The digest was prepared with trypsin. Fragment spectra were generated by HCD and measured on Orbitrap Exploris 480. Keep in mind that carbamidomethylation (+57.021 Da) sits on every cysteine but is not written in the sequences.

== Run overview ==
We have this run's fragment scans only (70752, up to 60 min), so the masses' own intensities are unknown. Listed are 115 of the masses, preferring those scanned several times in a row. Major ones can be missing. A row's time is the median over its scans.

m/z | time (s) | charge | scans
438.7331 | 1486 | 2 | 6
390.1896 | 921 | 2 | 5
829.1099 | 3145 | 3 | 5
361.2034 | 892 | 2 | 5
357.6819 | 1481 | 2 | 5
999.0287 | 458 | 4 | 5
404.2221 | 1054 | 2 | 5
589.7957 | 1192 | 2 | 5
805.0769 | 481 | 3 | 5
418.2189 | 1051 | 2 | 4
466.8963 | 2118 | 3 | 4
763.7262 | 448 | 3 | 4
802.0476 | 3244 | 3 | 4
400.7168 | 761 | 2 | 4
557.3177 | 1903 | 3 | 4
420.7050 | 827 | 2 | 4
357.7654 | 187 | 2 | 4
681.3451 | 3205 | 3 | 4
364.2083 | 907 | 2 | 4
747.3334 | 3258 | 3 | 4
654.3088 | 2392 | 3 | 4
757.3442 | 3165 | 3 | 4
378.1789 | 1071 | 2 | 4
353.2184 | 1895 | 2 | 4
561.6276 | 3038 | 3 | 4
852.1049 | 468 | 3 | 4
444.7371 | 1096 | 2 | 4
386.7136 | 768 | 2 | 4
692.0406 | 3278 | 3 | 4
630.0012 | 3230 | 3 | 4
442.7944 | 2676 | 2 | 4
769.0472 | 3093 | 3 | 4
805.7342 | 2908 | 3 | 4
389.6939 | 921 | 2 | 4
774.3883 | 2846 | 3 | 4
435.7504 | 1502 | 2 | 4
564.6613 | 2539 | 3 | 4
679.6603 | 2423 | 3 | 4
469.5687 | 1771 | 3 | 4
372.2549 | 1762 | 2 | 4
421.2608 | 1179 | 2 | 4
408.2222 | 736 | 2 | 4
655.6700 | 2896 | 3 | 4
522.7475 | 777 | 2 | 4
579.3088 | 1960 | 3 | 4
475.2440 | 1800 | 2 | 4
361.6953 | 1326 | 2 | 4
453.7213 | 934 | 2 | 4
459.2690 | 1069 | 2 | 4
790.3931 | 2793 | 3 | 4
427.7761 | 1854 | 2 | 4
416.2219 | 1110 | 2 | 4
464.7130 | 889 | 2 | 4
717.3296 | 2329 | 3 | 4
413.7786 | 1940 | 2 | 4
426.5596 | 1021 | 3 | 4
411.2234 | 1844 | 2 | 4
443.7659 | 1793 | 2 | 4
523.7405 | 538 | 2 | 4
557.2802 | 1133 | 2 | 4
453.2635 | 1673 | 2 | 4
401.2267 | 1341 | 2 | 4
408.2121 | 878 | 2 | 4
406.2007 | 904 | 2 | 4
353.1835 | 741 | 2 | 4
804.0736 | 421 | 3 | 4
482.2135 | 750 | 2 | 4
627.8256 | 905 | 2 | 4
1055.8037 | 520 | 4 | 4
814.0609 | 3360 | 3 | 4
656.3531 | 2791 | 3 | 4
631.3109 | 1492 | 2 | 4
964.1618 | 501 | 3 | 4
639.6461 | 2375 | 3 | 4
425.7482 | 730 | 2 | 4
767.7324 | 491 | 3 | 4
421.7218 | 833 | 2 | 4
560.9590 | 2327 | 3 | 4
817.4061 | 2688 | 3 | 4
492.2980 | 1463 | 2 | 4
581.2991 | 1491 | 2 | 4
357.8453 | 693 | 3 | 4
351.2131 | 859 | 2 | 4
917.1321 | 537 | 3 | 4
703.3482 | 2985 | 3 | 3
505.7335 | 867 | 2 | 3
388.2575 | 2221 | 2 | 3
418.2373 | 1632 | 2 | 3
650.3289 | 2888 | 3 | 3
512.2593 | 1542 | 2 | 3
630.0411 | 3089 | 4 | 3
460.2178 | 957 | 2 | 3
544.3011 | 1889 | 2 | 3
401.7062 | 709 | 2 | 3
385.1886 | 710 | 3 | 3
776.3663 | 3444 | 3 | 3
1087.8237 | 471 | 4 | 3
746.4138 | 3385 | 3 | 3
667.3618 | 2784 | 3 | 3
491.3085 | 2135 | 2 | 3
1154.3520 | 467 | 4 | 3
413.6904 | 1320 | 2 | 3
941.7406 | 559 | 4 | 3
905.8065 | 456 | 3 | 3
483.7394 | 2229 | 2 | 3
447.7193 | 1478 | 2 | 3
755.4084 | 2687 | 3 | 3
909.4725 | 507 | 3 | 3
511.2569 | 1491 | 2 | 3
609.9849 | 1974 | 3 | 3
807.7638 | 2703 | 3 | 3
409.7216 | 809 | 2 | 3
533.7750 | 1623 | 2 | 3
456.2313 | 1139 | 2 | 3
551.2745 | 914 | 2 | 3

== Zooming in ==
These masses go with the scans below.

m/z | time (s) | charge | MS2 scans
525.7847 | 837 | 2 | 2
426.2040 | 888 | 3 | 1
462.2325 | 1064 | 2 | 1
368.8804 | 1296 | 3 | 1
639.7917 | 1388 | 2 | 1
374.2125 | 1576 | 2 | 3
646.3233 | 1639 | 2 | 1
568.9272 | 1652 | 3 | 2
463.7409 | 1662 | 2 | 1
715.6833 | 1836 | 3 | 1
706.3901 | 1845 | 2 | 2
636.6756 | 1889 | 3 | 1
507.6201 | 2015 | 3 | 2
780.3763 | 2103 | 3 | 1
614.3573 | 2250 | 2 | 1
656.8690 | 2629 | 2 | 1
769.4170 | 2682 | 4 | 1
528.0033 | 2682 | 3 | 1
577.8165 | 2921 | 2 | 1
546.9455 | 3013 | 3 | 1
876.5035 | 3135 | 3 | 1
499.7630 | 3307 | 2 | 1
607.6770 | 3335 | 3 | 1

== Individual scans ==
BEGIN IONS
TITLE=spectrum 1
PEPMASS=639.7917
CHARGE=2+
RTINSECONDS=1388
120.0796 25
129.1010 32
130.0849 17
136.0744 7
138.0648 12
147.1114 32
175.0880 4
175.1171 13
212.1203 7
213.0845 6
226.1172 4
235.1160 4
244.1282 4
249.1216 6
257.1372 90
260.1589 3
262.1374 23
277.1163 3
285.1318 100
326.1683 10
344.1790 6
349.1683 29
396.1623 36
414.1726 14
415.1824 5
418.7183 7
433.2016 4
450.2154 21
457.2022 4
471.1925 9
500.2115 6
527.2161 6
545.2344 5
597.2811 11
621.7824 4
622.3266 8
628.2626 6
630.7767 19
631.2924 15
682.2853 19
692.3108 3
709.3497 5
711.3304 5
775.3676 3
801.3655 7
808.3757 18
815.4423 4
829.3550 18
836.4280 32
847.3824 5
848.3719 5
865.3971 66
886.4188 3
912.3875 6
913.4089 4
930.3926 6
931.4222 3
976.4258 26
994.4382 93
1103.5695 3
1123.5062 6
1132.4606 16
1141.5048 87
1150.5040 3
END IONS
Hits:
- HFEGPNFTSDK	0.99
Fragment matches:
| m/z | ion |
|---|---|
| 120.0796 | Imm-F |
| 129.1010 | y1-H2O |
| 130.0849 | y1-NH3 |
| 147.1114 | y1 |
| 244.1282 | y2-H2O |
| 249.1216 | int FT |
| 257.1372 | a2 |
| 262.1374 | y2 |
| 277.1163 | int FE |
| 285.1318 | b2 |
| 349.1683 | y3 |
| 396.1623 | b3-H2O |
| 414.1726 | b3 |
| 415.1824 | b7++ |
| 433.2016 | y8++ |
| 450.2154 | y4 |
| 471.1925 | b4 |
| 500.2115 | b9-H2O++ |
| 597.2811 | y5 |
| 630.7767 | precursor-H2O++ |
| 682.2853 | b6 |
| 711.3304 | y6 |
| 801.3655 | a7 |
| 808.3757 | y7 |
| 829.3550 | b7 |
| 847.3824 | y8-H2O |
| 848.3719 | y8-NH3 |
| 865.3971 | y8 |
| 912.3875 | b8-H2O |
| 930.3926 | b8 |
| 976.4258 | y9-H2O |
| 994.4382 | y9 |
| 1132.4606 | b10 |
| 1141.5048 | y10 |

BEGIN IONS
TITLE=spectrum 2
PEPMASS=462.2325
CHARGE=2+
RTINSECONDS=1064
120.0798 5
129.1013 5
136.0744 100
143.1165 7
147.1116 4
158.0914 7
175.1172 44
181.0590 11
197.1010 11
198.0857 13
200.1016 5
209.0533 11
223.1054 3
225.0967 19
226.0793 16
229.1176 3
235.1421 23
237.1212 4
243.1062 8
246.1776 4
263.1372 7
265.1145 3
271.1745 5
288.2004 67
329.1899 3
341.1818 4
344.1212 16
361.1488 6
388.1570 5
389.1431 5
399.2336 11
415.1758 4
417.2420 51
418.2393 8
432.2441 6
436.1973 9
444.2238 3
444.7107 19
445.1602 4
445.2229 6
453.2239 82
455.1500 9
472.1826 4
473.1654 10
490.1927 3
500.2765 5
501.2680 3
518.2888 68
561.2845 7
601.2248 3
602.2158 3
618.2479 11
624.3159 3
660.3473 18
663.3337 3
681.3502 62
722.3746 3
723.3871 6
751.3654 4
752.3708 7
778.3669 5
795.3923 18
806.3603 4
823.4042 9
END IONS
Hits:
- QNYTEIR	0.99
Fragment matches:
| m/z | ion |
|---|---|
| 136.0744 | Imm-Y |
| 158.0914 | y1-NH3 |
| 175.1172 | y1 |
| 225.0967 | b2-H2O |
| 226.0793 | b2-NH3 |
| 237.1212 | int YT-CO |
| 243.1062 | b2 |
| 265.1145 | int YT |
| 271.1745 | y2-NH3 |
| 288.2004 | y2 |
| 341.1818 | y5++ |
| 388.1570 | b3-H2O |
| 389.1431 | b3-NH3 |
| 399.2336 | y3-H2O |
| 417.2420 | y3 |
| 453.2239 | precursor-H2O++ |
| 490.1927 | b4-NH3 |
| 500.2765 | y4-H2O |
| 518.2888 | y4 |
| 618.2479 | b5-H2O |
| 663.3337 | y5-H2O |
| 681.3502 | y5 |
| 778.3669 | y6-NH3 |
| 795.3923 | y6 |

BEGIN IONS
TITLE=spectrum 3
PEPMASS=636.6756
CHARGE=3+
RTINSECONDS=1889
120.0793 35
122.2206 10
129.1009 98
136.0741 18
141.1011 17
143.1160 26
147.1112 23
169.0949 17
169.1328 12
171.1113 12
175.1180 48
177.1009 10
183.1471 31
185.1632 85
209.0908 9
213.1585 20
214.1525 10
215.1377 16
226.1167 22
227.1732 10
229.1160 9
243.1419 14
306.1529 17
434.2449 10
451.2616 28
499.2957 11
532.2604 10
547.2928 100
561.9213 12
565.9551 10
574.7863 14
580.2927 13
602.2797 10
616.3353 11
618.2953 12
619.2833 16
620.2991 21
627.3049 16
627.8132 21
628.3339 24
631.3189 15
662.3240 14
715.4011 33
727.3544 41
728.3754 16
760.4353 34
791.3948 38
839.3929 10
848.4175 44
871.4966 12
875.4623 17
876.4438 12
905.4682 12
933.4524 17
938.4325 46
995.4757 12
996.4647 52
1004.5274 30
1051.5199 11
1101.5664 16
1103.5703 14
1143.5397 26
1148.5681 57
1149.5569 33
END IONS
Hits:
- VINKPAHPLFEDPQFR	0.99
Fragment matches:
| m/z | ion |
|---|---|
| 120.0793 | Imm-F |
| 175.1180 | y1 |
| 185.1632 | a2 |
| 213.1585 | b2 |
| 306.1529 | int PAH |
| 547.2928 | y4 |
| 565.9551 | y14+++ |
| 574.7863 | y9++ |
| 602.2797 | int PLFED |
| 662.3240 | y5 |
| 727.3544 | y12++ |
| 760.4353 | b7 |
| 791.3948 | y13++ |
| 848.4175 | y14++ |
| 938.4325 | y7 |
| 1051.5199 | y8 |
| 1148.5681 | y9 |

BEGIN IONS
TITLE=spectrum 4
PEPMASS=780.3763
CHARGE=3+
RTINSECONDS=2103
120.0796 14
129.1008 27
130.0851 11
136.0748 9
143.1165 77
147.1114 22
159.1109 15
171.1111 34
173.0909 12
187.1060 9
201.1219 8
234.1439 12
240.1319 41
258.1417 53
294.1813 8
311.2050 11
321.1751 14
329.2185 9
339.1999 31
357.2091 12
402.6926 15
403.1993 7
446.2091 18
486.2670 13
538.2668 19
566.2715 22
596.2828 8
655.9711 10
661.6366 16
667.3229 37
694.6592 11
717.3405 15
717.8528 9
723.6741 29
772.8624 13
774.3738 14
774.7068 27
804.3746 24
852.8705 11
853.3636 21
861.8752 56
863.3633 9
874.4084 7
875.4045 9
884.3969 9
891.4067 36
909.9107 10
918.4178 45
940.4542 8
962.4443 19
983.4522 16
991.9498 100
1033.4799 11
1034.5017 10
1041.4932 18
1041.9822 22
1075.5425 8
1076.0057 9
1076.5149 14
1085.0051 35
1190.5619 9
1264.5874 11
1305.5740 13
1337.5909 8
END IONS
Hits:
- GLSVFLCEKDDLASHTSSASSK	0.99
Fragment matches:
| m/z | ion |
|---|---|
| 120.0796 | Imm-F |
| 129.1008 | y1-H2O |
| 130.0851 | y1-NH3 |
| 143.1165 | a2 |
| 147.1114 | y1 |
| 159.1109 | int SV-CO |
| 171.1111 | b2 |
| 187.1060 | int SV |
| 201.1219 | int LS |
| 234.1439 | y2 |
| 240.1319 | b3-H2O |
| 258.1417 | b3 |
| 321.1751 | y3 |
| 339.1999 | b4-H2O |
| 357.2091 | b4 |
| 402.6926 | y8++ |
| 446.2091 | y9++ |
| 486.2670 | b5-H2O |
| 538.2668 | y11++ |
| 566.2715 | y6 |
| 667.3229 | y7 |
| 694.6592 | y19+++ |
| 717.3405 | y14++ |
| 723.6741 | y20+++ |
| 772.8624 | y15-H2O++ |
| 774.3738 | precursor-H2O+++ |
| 774.7068 | precursor-NH3+++ |
| 804.3746 | y8 |
| 852.8705 | y16-H2O++ |
| 853.3636 | y16-NH3++ |
| 861.8752 | y16++ |
| 891.4067 | y9 |
| 909.9107 | y17-NH3++ |
| 918.4178 | y17++ |
| 962.4443 | y10 |
| 983.4522 | y18-NH3++ |
| 991.9498 | y18++ |
| 1041.4932 | y19++ |
| 1075.5425 | y11 |
| 1076.0057 | y20-H2O++ |
| 1076.5149 | y20-H2O++ iso1 |
| 1085.0051 | y20++ |
| 1190.5619 | y12 |
| 1264.5874 | b11 |
| 1305.5740 | y13 |

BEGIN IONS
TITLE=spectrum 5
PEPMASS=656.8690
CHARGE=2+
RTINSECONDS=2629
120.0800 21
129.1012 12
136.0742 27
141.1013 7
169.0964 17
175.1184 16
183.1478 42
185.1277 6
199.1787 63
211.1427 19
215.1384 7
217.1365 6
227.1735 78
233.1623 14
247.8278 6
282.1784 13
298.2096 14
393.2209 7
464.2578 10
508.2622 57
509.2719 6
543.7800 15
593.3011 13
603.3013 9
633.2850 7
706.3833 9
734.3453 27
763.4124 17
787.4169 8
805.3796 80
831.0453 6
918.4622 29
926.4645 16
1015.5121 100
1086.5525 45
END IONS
Hits:
- LLAPIAMEEGLR	0.99
Fragment matches:
| m/z | ion |
|---|---|
| 141.1013 | int AP-CO |
| 169.0964 | int AP |
| 175.1184 | y1 |
| 183.1478 | int PI-CO |
| 185.1277 | int LA |
| 199.1787 | a2 |
| 211.1427 | int PI |
| 227.1735 | b2 |
| 282.1784 | int LAP |
| 298.2096 | b3 |
| 508.2622 | y9++ |
| 543.7800 | y10++ |
| 603.3013 | y5 |
| 734.3453 | y6 |
| 805.3796 | y7 |
| 918.4622 | y8 |
| 1015.5121 | y9 |
| 1086.5525 | y10 |

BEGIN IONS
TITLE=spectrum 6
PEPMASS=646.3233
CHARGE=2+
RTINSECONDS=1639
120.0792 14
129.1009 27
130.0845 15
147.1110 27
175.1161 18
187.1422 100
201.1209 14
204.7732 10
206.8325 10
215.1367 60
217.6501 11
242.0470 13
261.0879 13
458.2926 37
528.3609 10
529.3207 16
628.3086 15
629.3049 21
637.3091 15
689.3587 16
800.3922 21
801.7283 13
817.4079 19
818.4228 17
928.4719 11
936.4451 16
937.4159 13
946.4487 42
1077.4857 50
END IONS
Hits:
- TLMEQCAPTIK	0.99
Fragment matches:
| m/z | ion |
|---|---|
| 129.1009 | y1-H2O |
| 130.0845 | y1-NH3 |
| 147.1110 | y1 |
| 187.1422 | a2 |
| 215.1367 | b2 |
| 261.0879 | int ME |
| 458.2926 | y4 |
| 529.3207 | y5 |
| 637.3091 | precursor-H2O++ |
| 689.3587 | y6 |
| 800.3922 | y7-NH3 |
| 817.4079 | y7 |
| 946.4487 | y8 |
| 1077.4857 | y9 |

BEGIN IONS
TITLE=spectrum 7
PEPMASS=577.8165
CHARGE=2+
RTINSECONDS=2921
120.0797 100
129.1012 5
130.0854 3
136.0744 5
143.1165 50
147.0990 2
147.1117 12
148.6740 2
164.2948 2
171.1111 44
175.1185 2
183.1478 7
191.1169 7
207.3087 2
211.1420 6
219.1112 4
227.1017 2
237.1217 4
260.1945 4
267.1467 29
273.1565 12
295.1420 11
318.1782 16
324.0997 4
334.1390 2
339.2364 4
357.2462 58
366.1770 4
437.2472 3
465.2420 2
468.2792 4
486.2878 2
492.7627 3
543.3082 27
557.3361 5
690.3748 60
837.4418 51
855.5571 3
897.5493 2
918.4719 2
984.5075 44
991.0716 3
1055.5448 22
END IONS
Hits:
- VAFFFGEPLK	0.99
Fragment matches:
| m/z | ion |
|---|---|
| 120.0797 | Imm-F |
| 129.1012 | y1-H2O |
| 130.0854 | y1-NH3 |
| 143.1165 | a2 |
| 147.1117 | y1 |
| 171.1111 | b2 |
| 183.1478 | int PL-CO |
| 191.1169 | int AF-CO |
| 211.1420 | int PL |
| 219.1112 | int AF |
| 227.1017 | int EP |
| 260.1945 | y2 |
| 267.1467 | int FF-CO |
| 295.1420 | int FF |
| 318.1782 | b3 |
| 334.1390 | int FGE |
| 339.2364 | y3-H2O |
| 357.2462 | y3 |
| 366.1770 | int AFF |
| 437.2472 | a4 |
| 465.2420 | b4 |
| 468.2792 | y4-H2O |
| 486.2878 | y4 |
| 492.7627 | y8++ |
| 543.3082 | y5 |
| 690.3748 | y6 |
| 837.4418 | y7 |
| 984.5075 | y8 |
| 1055.5448 | y9 |

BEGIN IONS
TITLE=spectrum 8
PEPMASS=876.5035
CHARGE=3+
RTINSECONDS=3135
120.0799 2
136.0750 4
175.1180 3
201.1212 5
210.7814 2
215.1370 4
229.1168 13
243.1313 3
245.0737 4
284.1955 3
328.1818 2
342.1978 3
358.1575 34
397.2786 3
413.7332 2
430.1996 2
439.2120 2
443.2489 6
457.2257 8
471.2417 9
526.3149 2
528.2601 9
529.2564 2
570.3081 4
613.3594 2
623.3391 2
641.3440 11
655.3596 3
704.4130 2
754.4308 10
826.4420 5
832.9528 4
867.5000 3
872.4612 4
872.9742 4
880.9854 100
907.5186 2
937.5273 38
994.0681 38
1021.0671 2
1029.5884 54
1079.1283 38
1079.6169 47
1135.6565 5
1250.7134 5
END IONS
Hits:
- LDEIVALLPGAERPTILPLAGAQNR	0.90
Fragment matches:
| m/z | ion |
|---|---|
| 175.1180 | y1 |
| 201.1212 | a2 |
| 215.1370 | int TI |
| 229.1168 | b2 |
| 243.1313 | int EI |
| 245.0737 | int DE |
| 284.1955 | int IVA |
| 342.1978 | int EIV |
| 358.1575 | b3 |
| 397.2786 | int IVAL |
| 413.7332 | y8++ |
| 443.2489 | a4 |
| 457.2257 | int DEIV |
| 471.2417 | b4 |
| 570.3081 | b5 |
| 623.3391 | b6-H2O |
| 641.3440 | b6 |
| 754.4308 | b7 |
| 826.4420 | y8 |
| 872.4612 | y17-NH3++ |
| 880.9854 | y17++ |
| 937.5273 | y18++ |
| 994.0681 | y19++ |
| 1021.0671 | y20-NH3++ |
| 1029.5884 | y20++ |
| 1079.1283 | y21++ |
| 1135.6565 | y22++ |
| 1250.7134 | y12 |

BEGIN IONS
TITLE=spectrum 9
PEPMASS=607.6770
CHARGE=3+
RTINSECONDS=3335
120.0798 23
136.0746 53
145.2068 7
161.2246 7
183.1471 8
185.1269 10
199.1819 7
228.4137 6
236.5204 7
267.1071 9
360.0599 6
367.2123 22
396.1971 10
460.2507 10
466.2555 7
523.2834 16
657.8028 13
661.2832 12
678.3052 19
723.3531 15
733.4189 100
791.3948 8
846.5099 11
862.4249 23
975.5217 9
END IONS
Hits:
- QGTEYVIALIPLGGYVK	0.90
Fragment matches:
| m/z | ion |
|---|---|
| 136.0746 | Imm-Y |
| 185.1269 | int IA |
| 367.2123 | y7++ |
| 466.2555 | y4 |
| 523.2834 | y5 |
| 661.2832 | b6-NH3 |
| 678.3052 | b6 |
| 733.4189 | y7 |
| 791.3948 | b7 |
| 846.5099 | y8 |
| 862.4249 | b8 |
| 975.5217 | b9 |

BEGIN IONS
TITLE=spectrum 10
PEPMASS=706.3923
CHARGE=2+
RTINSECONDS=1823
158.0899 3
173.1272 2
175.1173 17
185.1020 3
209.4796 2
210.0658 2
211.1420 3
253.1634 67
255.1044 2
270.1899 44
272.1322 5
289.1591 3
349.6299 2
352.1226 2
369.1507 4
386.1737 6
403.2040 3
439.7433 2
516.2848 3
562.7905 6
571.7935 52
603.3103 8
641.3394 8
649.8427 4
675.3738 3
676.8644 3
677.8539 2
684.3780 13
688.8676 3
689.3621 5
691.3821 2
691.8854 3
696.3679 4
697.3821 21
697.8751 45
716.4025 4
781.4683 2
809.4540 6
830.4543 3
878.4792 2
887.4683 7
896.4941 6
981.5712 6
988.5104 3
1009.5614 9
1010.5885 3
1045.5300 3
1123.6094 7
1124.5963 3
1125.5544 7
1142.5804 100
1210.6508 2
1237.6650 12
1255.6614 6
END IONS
Hits:
- LRPGTGNISINNR	0.99
Fragment matches:
| m/z | ion |
|---|---|
| 158.0899 | y1-NH3 |
| 175.1173 | y1 |
| 253.1634 | b2-NH3 |
| 270.1899 | b2 |
| 272.1322 | y2-NH3 |
| 289.1591 | y2 |
| 386.1737 | y3-NH3 |
| 403.2040 | y3 |
| 439.7433 | b9-H2O++ |
| 516.2848 | y4 |
| 562.7905 | y11-H2O++ |
| 571.7935 | y11++ |
| 603.3103 | y5 |
| 641.3394 | y12-NH3++ |
| 649.8427 | y12++ |
| 696.3679 | b7 |
| 697.3821 | precursor-H2O++ |
| 697.8751 | precursor-NH3++ |
| 716.4025 | y6 |
| 809.4540 | b8 |
| 878.4792 | b9-H2O |
| 887.4683 | y8 |
| 896.4941 | b9 |
| 981.5712 | a10 |
| 988.5104 | y9 |
| 1009.5614 | b10 |
| 1045.5300 | y10 |
| 1123.6094 | b11 |
| 1125.5544 | y11-NH3 |
| 1142.5804 | y11 |
| 1237.6650 | b12 |

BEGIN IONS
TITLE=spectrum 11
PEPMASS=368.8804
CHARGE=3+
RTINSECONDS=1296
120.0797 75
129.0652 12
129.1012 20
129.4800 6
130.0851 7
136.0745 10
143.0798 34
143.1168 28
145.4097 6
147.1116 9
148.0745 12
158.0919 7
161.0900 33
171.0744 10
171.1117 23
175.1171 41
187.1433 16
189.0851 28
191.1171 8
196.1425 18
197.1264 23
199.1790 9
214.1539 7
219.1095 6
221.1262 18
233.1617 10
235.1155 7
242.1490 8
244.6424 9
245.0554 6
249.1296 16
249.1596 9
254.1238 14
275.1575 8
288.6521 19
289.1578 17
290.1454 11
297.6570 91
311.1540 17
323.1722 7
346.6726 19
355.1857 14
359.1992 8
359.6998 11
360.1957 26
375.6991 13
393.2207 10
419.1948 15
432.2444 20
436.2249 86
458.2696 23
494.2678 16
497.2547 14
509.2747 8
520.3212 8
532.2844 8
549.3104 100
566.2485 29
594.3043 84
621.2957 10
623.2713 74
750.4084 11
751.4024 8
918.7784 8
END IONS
Hits:
- AGILGVPHGQR	0.99
Fragment matches:
| m/z | ion |
|---|---|
| 129.0652 | b2 |
| 158.0919 | y1-NH3 |
| 175.1171 | y1 |
| 214.1539 | a3 |
| 242.1490 | b3 |
| 249.1296 | y4++ |
| 297.6570 | y5++ |
| 360.1957 | y3 |
| 375.6991 | y7++ |
| 432.2444 | y8++ |
| 497.2547 | y4 |
| 594.3043 | y5 |
| 750.4084 | y7 |

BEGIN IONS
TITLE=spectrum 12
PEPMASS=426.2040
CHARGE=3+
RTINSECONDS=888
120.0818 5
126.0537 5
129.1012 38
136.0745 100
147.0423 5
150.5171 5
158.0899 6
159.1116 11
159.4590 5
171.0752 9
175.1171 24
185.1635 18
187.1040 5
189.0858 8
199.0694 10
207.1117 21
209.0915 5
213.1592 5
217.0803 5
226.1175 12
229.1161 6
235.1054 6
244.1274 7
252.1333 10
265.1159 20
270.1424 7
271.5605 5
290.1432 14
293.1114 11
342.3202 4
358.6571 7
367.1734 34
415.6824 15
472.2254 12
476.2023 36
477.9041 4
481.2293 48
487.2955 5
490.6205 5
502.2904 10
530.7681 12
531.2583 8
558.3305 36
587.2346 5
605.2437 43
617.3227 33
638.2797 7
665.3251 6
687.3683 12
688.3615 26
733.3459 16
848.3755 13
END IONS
Hits:
- ESVLDKEGEDR	0.99
Fragment matches:
| m/z | ion |
|---|---|
| 158.0899 | y1-NH3 |
| 175.1171 | y1 |
| 189.0858 | a2 |
| 199.0694 | b2-H2O |
| 217.0803 | b2 |
| 290.1432 | y2 |
| 358.6571 | y6-NH3++ |
| 367.1734 | y6++ |
| 415.6824 | y7-H2O++ |
| 472.2254 | y8-H2O++ |
| 476.2023 | y4 |
| 481.2293 | y8++ |
| 530.7681 | y9++ |
| 587.2346 | y5-H2O |
| 605.2437 | y5 |
| 733.3459 | y6 |
| 848.3755 | y7 |

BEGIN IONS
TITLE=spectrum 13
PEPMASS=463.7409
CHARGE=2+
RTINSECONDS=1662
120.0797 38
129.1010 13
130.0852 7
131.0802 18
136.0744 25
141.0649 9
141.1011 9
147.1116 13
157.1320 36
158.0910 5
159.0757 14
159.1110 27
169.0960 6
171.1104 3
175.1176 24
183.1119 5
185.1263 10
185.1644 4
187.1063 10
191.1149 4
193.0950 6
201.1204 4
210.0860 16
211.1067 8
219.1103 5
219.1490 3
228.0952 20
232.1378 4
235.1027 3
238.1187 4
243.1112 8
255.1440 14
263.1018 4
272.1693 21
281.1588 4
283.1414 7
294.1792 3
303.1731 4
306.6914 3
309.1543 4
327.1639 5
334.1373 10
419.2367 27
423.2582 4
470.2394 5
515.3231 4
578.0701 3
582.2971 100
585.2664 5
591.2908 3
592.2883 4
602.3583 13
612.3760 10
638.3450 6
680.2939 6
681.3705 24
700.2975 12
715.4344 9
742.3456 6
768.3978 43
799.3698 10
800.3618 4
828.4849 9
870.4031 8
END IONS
Hits:
- GTSVYFPR	0.99
Fragment matches:
| m/z | ion |
|---|---|
| 120.0797 | Imm-F |
| 131.0802 | a2 |
| 136.0744 | Imm-Y |
| 141.0649 | b2-H2O |
| 158.0910 | y1-NH3 |
| 159.0757 | b2 |
| 159.1110 | int SV-CO |
| 169.0960 | int SV-H2O |
| 175.1176 | y1 |
| 187.1063 | int SV |
| 228.0952 | b3-H2O |
| 255.1440 | y2-NH3 |
| 272.1693 | y2 |
| 283.1414 | y4-NH3++ |
| 327.1639 | b4-H2O |
| 419.2367 | y3 |
| 582.2971 | y4 |
| 681.3705 | y5 |
| 768.3978 | y6 |

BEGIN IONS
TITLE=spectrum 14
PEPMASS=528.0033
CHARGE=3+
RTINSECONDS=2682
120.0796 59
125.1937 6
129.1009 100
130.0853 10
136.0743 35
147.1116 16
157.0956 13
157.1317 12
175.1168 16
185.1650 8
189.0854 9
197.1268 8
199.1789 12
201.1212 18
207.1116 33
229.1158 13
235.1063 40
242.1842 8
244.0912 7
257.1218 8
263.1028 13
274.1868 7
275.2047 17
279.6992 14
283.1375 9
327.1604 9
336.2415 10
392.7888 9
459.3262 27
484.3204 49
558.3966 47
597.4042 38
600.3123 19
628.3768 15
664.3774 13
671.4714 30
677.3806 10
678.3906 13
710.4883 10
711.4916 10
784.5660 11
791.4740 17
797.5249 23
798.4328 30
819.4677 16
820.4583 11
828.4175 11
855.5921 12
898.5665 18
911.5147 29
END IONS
Hits:
- LKENLEALLVALKK	0.99
Fragment matches:
| m/z | ion |
|---|---|
| 129.1009 | y1-H2O |
| 130.0853 | y1-NH3 |
| 147.1116 | y1 |
| 242.1842 | b2 |
| 275.2047 | y2 |
| 279.6992 | y5++ |
| 336.2415 | y6++ |
| 392.7888 | y7++ |
| 459.3262 | y4 |
| 558.3966 | y5 |
| 671.4714 | y6 |
| 784.5660 | y7 |
| 798.4328 | b7 |
| 855.5921 | y8 |
| 911.5147 | b8 |

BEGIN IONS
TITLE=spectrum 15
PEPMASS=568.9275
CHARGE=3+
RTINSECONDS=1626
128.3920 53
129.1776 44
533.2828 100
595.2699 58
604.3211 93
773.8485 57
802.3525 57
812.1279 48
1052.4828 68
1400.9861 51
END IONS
Hits:
- TGDEIHTSMEAGAMVR	0.90
Fragment matches:
| m/z | ion |
|---|---|
| 533.2828 | y5 |
| 595.2699 | y11++ |
| 604.3211 | y6 |
| 773.8485 | y14++ |
| 802.3525 | y15++ |
| 1052.4828 | y10 |

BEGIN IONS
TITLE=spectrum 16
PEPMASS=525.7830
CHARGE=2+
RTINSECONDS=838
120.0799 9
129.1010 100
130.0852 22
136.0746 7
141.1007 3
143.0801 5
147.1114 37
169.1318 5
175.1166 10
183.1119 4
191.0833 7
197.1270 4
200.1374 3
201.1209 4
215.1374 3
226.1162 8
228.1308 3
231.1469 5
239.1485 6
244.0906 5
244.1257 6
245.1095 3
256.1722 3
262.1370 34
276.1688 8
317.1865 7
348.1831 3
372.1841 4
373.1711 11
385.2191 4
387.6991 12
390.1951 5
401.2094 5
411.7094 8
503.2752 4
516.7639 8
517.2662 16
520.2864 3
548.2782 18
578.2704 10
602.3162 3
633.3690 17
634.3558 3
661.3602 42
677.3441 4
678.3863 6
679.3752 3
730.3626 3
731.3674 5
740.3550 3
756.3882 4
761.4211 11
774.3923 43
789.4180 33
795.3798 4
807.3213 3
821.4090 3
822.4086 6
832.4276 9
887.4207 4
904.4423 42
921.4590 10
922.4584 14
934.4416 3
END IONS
Hits:
- VREYLQDK	0.99
Fragment matches:
| m/z | ion |
|---|---|
| 129.1010 | y1-H2O |
| 130.0852 | y1-NH3 |
| 136.0746 | Imm-Y |
| 147.1114 | y1 |
| 239.1485 | b2-NH3 |
| 244.0906 | int QD |
| 244.1257 | y2-H2O |
| 245.1095 | y2-NH3 |
| 256.1722 | b2 |
| 262.1370 | y2 |
| 372.1841 | y3-H2O |
| 373.1711 | y3-NH3 |
| 385.2191 | b3 |
| 390.1951 | y3 |
| 503.2752 | y4 |
| 517.2662 | precursor-NH3++ |
| 520.2864 | a4 |
| 548.2782 | b4 |
| 633.3690 | a5 |
| 661.3602 | b5 |
| 761.4211 | a6 |
| 789.4180 | b6 |
| 795.3798 | y6 |
| 887.4207 | b7-NH3 |
| 904.4423 | b7 |

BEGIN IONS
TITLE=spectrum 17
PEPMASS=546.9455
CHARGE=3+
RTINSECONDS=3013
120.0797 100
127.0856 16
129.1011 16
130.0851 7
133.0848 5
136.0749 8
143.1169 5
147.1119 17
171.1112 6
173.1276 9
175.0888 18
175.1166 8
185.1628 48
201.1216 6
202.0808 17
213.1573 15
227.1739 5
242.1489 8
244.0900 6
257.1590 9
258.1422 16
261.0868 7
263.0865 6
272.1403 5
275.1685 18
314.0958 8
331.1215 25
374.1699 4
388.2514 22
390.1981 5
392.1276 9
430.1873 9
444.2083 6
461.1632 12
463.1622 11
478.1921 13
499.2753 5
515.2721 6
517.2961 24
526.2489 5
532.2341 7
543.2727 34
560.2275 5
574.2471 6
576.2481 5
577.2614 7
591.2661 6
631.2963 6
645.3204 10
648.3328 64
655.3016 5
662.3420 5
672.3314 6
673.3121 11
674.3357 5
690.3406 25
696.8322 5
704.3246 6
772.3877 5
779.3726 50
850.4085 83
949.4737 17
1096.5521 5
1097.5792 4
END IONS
Hits:
- LVSNEFVAMMELQK	0.99
Fragment matches:
| m/z | ion |
|---|---|
| 120.0797 | Imm-F |
| 129.1011 | y1-H2O |
| 130.0851 | y1-NH3 |
| 143.1169 | int VA-CO |
| 147.1119 | y1 |
| 171.1112 | int VA |
| 185.1628 | a2 |
| 202.0808 | int SN |
| 213.1573 | b2 |
| 242.1489 | int LQ |
| 244.0900 | int NE |
| 257.1590 | y2-H2O |
| 258.1422 | y2-NH3 |
| 261.0868 | int ME |
| 263.0865 | int MM |
| 275.1685 | y2 |
| 331.1215 | int SNE |
| 374.1699 | int MEL |
| 388.2514 | y3 |
| 392.1276 | int MME |
| 430.1873 | int VSNE |
| 463.1622 | int AMME |
| 478.1921 | int SNEF |
| 517.2961 | y4 |
| 526.2489 | b5-NH3 |
| 543.2727 | b5 |
| 648.3328 | y5 |
| 662.3420 | a6 |
| 672.3314 | b6-H2O |
| 673.3121 | b6-NH3 |
| 690.3406 | b6 |
| 772.3877 | b7-NH3 |
| 779.3726 | y6 |
| 850.4085 | y7 |
| 949.4737 | y8 |
| 1096.5521 | y9 |

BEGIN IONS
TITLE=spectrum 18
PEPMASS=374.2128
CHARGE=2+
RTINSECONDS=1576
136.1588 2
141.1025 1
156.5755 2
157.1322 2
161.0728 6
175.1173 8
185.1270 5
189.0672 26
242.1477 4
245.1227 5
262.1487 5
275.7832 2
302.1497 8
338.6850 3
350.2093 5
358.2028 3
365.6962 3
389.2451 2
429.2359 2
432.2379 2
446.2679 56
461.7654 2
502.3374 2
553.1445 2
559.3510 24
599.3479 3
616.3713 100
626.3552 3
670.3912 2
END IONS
Hits:
- MGLALSR	0.85
Fragment matches:
| m/z | ion |
|---|---|
| 157.1322 | int LA-CO |
| 161.0728 | a2 |
| 175.1173 | y1 |
| 185.1270 | int LA |
| 189.0672 | b2 |
| 242.1477 | int GLA |
| 245.1227 | y2-NH3 |
| 262.1487 | y2 |
| 302.1497 | b3 |
| 358.2028 | y3-NH3 |
| 365.6962 | precursor-NH3++ |
| 446.2679 | y4 |
| 559.3510 | y5 |
| 599.3479 | y6-NH3 |
| 616.3713 | y6 |

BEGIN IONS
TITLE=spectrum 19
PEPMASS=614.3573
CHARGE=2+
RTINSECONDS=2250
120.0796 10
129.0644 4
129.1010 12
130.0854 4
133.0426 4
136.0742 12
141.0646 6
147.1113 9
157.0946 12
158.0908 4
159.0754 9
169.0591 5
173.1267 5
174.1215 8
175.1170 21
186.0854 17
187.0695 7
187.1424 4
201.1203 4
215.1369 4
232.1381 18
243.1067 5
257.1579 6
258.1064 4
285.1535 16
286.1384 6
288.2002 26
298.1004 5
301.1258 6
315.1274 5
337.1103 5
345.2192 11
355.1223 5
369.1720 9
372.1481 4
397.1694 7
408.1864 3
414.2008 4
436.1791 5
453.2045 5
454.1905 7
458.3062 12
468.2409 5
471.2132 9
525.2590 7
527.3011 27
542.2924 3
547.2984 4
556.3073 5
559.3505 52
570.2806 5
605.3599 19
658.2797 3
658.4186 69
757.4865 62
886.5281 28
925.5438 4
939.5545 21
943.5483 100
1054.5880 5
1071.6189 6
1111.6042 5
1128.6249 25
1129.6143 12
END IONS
Hits:
- VGQGEVVTLLGR	0.99
Fragment matches:
| m/z | ion |
|---|---|
| 129.1010 | a2 |
| 157.0946 | b2 |
| 158.0908 | y1-NH3 |
| 159.0754 | int GE-CO |
| 169.0591 | int GE-H2O |
| 173.1267 | int VT-CO |
| 175.1170 | y1 |
| 186.0854 | int GQ |
| 187.0695 | int GE |
| 187.1424 | int TL-CO |
| 201.1203 | int VT |
| 215.1369 | int TL |
| 232.1381 | y2 |
| 243.1067 | int GQG |
| 257.1579 | a3 |
| 285.1535 | b3 |
| 286.1384 | int GEV |
| 315.1274 | int QGE |
| 345.2192 | y3 |
| 372.1481 | int GQGE |
| 453.2045 | b5-H2O |
| 454.1905 | b5-NH3 |
| 458.3062 | y4 |
| 471.2132 | b5 |
| 527.3011 | y10-H2O++ |
| 556.3073 | y11-NH3++ |
| 559.3505 | y5 |
| 570.2806 | b6 |
| 658.4186 | y6 |
| 757.4865 | y7 |
| 886.5281 | y8 |
| 925.5438 | y9-H2O |
| 943.5483 | y9 |
| 1054.5880 | y10-NH3 |
| 1111.6042 | y11-NH3 |
| 1128.6249 | y11 |

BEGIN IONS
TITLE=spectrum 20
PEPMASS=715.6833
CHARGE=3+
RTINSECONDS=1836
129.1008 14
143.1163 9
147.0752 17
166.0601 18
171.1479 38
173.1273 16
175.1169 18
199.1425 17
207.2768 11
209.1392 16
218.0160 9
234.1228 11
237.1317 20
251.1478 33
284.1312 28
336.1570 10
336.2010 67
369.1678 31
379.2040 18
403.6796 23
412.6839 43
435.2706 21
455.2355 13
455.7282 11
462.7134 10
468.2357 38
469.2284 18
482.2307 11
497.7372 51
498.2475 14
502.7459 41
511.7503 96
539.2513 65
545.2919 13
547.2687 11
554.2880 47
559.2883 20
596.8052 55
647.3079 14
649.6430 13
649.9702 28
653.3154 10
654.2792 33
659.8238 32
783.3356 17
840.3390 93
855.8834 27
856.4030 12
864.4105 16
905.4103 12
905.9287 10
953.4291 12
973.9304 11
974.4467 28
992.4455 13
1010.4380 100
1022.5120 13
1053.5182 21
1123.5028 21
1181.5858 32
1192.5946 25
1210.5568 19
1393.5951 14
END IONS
Hits:
- VVHVFTHDSIGLGEDGPTHQ	0.99
Fragment matches:
| m/z | ion |
|---|---|
| 147.0752 | y1 |
| 171.1479 | a2 |
| 199.1425 | b2 |
| 209.1392 | int VH-CO |
| 237.1317 | int VH |
| 284.1312 | y2 |
| 336.2010 | b3 |
| 435.2706 | b4 |
| 468.2357 | b8++ |
| 482.2307 | y4 |
| 502.7459 | b9-H2O++ |
| 511.7503 | b9++ |
| 539.2513 | y5 |
| 559.2883 | b10-H2O++ |
| 596.8052 | b11++ |
| 654.2792 | y6 |
| 840.3390 | y8 |
| 855.8834 | y16++ |
| 905.4103 | y17++ |
| 953.4291 | y9 |
| 973.9304 | y18++ |
| 992.4455 | y10-H2O |
| 1010.4380 | y10 |
| 1022.5120 | b9 |
| 1192.5946 | b11 |
| 1210.5568 | y12 |

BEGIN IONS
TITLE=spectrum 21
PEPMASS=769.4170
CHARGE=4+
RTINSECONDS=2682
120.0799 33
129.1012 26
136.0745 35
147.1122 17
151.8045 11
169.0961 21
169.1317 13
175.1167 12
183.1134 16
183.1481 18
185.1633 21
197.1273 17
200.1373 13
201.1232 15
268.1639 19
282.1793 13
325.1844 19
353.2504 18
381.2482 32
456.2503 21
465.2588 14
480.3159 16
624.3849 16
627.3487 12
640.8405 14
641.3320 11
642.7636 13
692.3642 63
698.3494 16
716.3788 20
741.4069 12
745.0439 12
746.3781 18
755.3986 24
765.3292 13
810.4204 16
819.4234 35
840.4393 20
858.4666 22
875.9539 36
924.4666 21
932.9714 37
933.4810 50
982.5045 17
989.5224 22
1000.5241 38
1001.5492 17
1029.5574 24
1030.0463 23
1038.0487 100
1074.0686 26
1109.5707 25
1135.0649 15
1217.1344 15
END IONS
Hits:
- VPAIVYGGTAAPLNIELDHNEIYHALRK	0.98
Fragment matches:
| m/z | ion |
|---|---|
| 129.1012 | y1-H2O |
| 136.0745 | Imm-Y |
| 147.1122 | y1 |
| 169.0961 | int PA |
| 169.1317 | a2 |
| 197.1273 | b2 |
| 200.1373 | y3-NH3++ |
| 268.1639 | b3 |
| 282.1793 | int PAI |
| 325.1844 | int PLN |
| 353.2504 | a4 |
| 381.2482 | b4 |
| 480.3159 | b5 |
| 624.3849 | y5 |
| 640.8405 | y10++ |
| 692.3642 | y17+++ |
| 698.3494 | y11++ |
| 746.3781 | y12-NH3++ |
| 810.4204 | y13-H2O++ |
| 819.4234 | y13++ |
| 858.4666 | b9 |
| 875.9539 | y14++ |
| 924.4666 | y15-NH3++ |
| 932.9714 | y15++ |
| 933.4810 | y15++ iso1 |
| 989.5224 | y16++ |
| 1000.5241 | b11 |
| 1038.0487 | y17++ |
| 1217.1344 | b23-H2O++ |

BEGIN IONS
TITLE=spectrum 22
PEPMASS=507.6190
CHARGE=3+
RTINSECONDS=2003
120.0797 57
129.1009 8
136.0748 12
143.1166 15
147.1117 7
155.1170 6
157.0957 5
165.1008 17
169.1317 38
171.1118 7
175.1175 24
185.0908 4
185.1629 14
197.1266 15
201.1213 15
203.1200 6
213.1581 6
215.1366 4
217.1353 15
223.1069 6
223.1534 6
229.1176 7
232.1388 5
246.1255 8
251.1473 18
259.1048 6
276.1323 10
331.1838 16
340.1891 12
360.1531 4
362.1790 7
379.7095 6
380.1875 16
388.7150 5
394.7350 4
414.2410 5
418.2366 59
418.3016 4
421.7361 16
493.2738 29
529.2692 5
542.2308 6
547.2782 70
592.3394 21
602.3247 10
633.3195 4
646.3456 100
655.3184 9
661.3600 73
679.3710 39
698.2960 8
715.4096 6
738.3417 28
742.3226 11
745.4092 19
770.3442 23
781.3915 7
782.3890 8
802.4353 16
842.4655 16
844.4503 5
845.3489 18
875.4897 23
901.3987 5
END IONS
Hits:
- HLEIVSPVVEGSVR	0.99
Fragment matches:
| m/z | ion |
|---|---|
| 157.0957 | int SP-CO |
| 169.1317 | int PV-CO |
| 175.1175 | y1 |
| 185.0908 | int SP |
| 185.1629 | int IV-CO |
| 197.1266 | int PV |
| 201.1213 | int VE-CO |
| 213.1581 | int IV |
| 223.1534 | a2 |
| 229.1176 | int VE |
| 251.1473 | b2 |
| 331.1838 | b6-H2O++ |
| 340.1891 | b6++ |
| 362.1790 | b3-H2O |
| 379.7095 | b7-H2O++ |
| 380.1875 | b3 |
| 388.7150 | b7++ |
| 418.2366 | y4 |
| 421.7361 | y8++ |
| 493.2738 | b4 |
| 529.2692 | y5-H2O |
| 547.2782 | y5 |
| 592.3394 | b5 |
| 646.3456 | y6 |
| 661.3600 | b6-H2O |
| 679.3710 | b6 |
| 745.4092 | y7 |
| 842.4655 | y8 |
| 875.4897 | b8 |

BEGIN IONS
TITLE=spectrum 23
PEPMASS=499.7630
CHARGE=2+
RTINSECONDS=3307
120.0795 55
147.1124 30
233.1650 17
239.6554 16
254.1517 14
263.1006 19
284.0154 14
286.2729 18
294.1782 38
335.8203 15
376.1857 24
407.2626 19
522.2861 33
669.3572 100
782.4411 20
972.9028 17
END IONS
Hits:
- ESIFDIFK	0.99
Fragment matches:
| m/z | ion |
|---|---|
| 120.0795 | Imm-F |
| 147.1124 | y1 |
| 263.1006 | int FD |
| 294.1782 | y2 |
| 376.1857 | int IFD |
| 407.2626 | y3 |
| 522.2861 | y4 |
| 669.3572 | y5 |
| 782.4411 | y6 |

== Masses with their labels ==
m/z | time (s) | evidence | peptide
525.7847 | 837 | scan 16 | VREYLQDK
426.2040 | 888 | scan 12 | ESVLDKEGEDR
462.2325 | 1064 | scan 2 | QNYTEIR
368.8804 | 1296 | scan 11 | AGILGVPHGQR
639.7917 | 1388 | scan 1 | HFEGPNFTSDK
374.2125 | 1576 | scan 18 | MGLALSR
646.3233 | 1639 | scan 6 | TLMEQCAPTIK
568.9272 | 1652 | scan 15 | TGDEIHTSMEAGAMVR
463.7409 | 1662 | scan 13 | GTSVYFPR
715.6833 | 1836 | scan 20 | VVHVFTHDSIGLGEDGPTHQ
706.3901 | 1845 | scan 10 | LRPGTGNISINNR
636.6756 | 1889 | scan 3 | VINKPAHPLFEDPQFR
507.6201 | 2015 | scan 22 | HLEIVSPVVEGSVR
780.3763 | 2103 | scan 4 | GLSVFLCEKDDLASHTSSASSK
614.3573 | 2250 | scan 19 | VGQGEVVTLLGR
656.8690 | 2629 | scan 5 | LLAPIAMEEGLR
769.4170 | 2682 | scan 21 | VPAIVYGGTAAPLNIELDHNEIYHALRK
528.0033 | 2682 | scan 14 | LKENLEALLVALKK
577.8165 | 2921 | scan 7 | VAFFFGEPLK
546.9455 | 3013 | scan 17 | LVSNEFVAMMELQK
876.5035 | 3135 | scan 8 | LDEIVALLPGAERPTILPLAGAQNR
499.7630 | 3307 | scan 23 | ESIFDIFK
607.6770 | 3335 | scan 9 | QGTEYVIALIPLGGYVK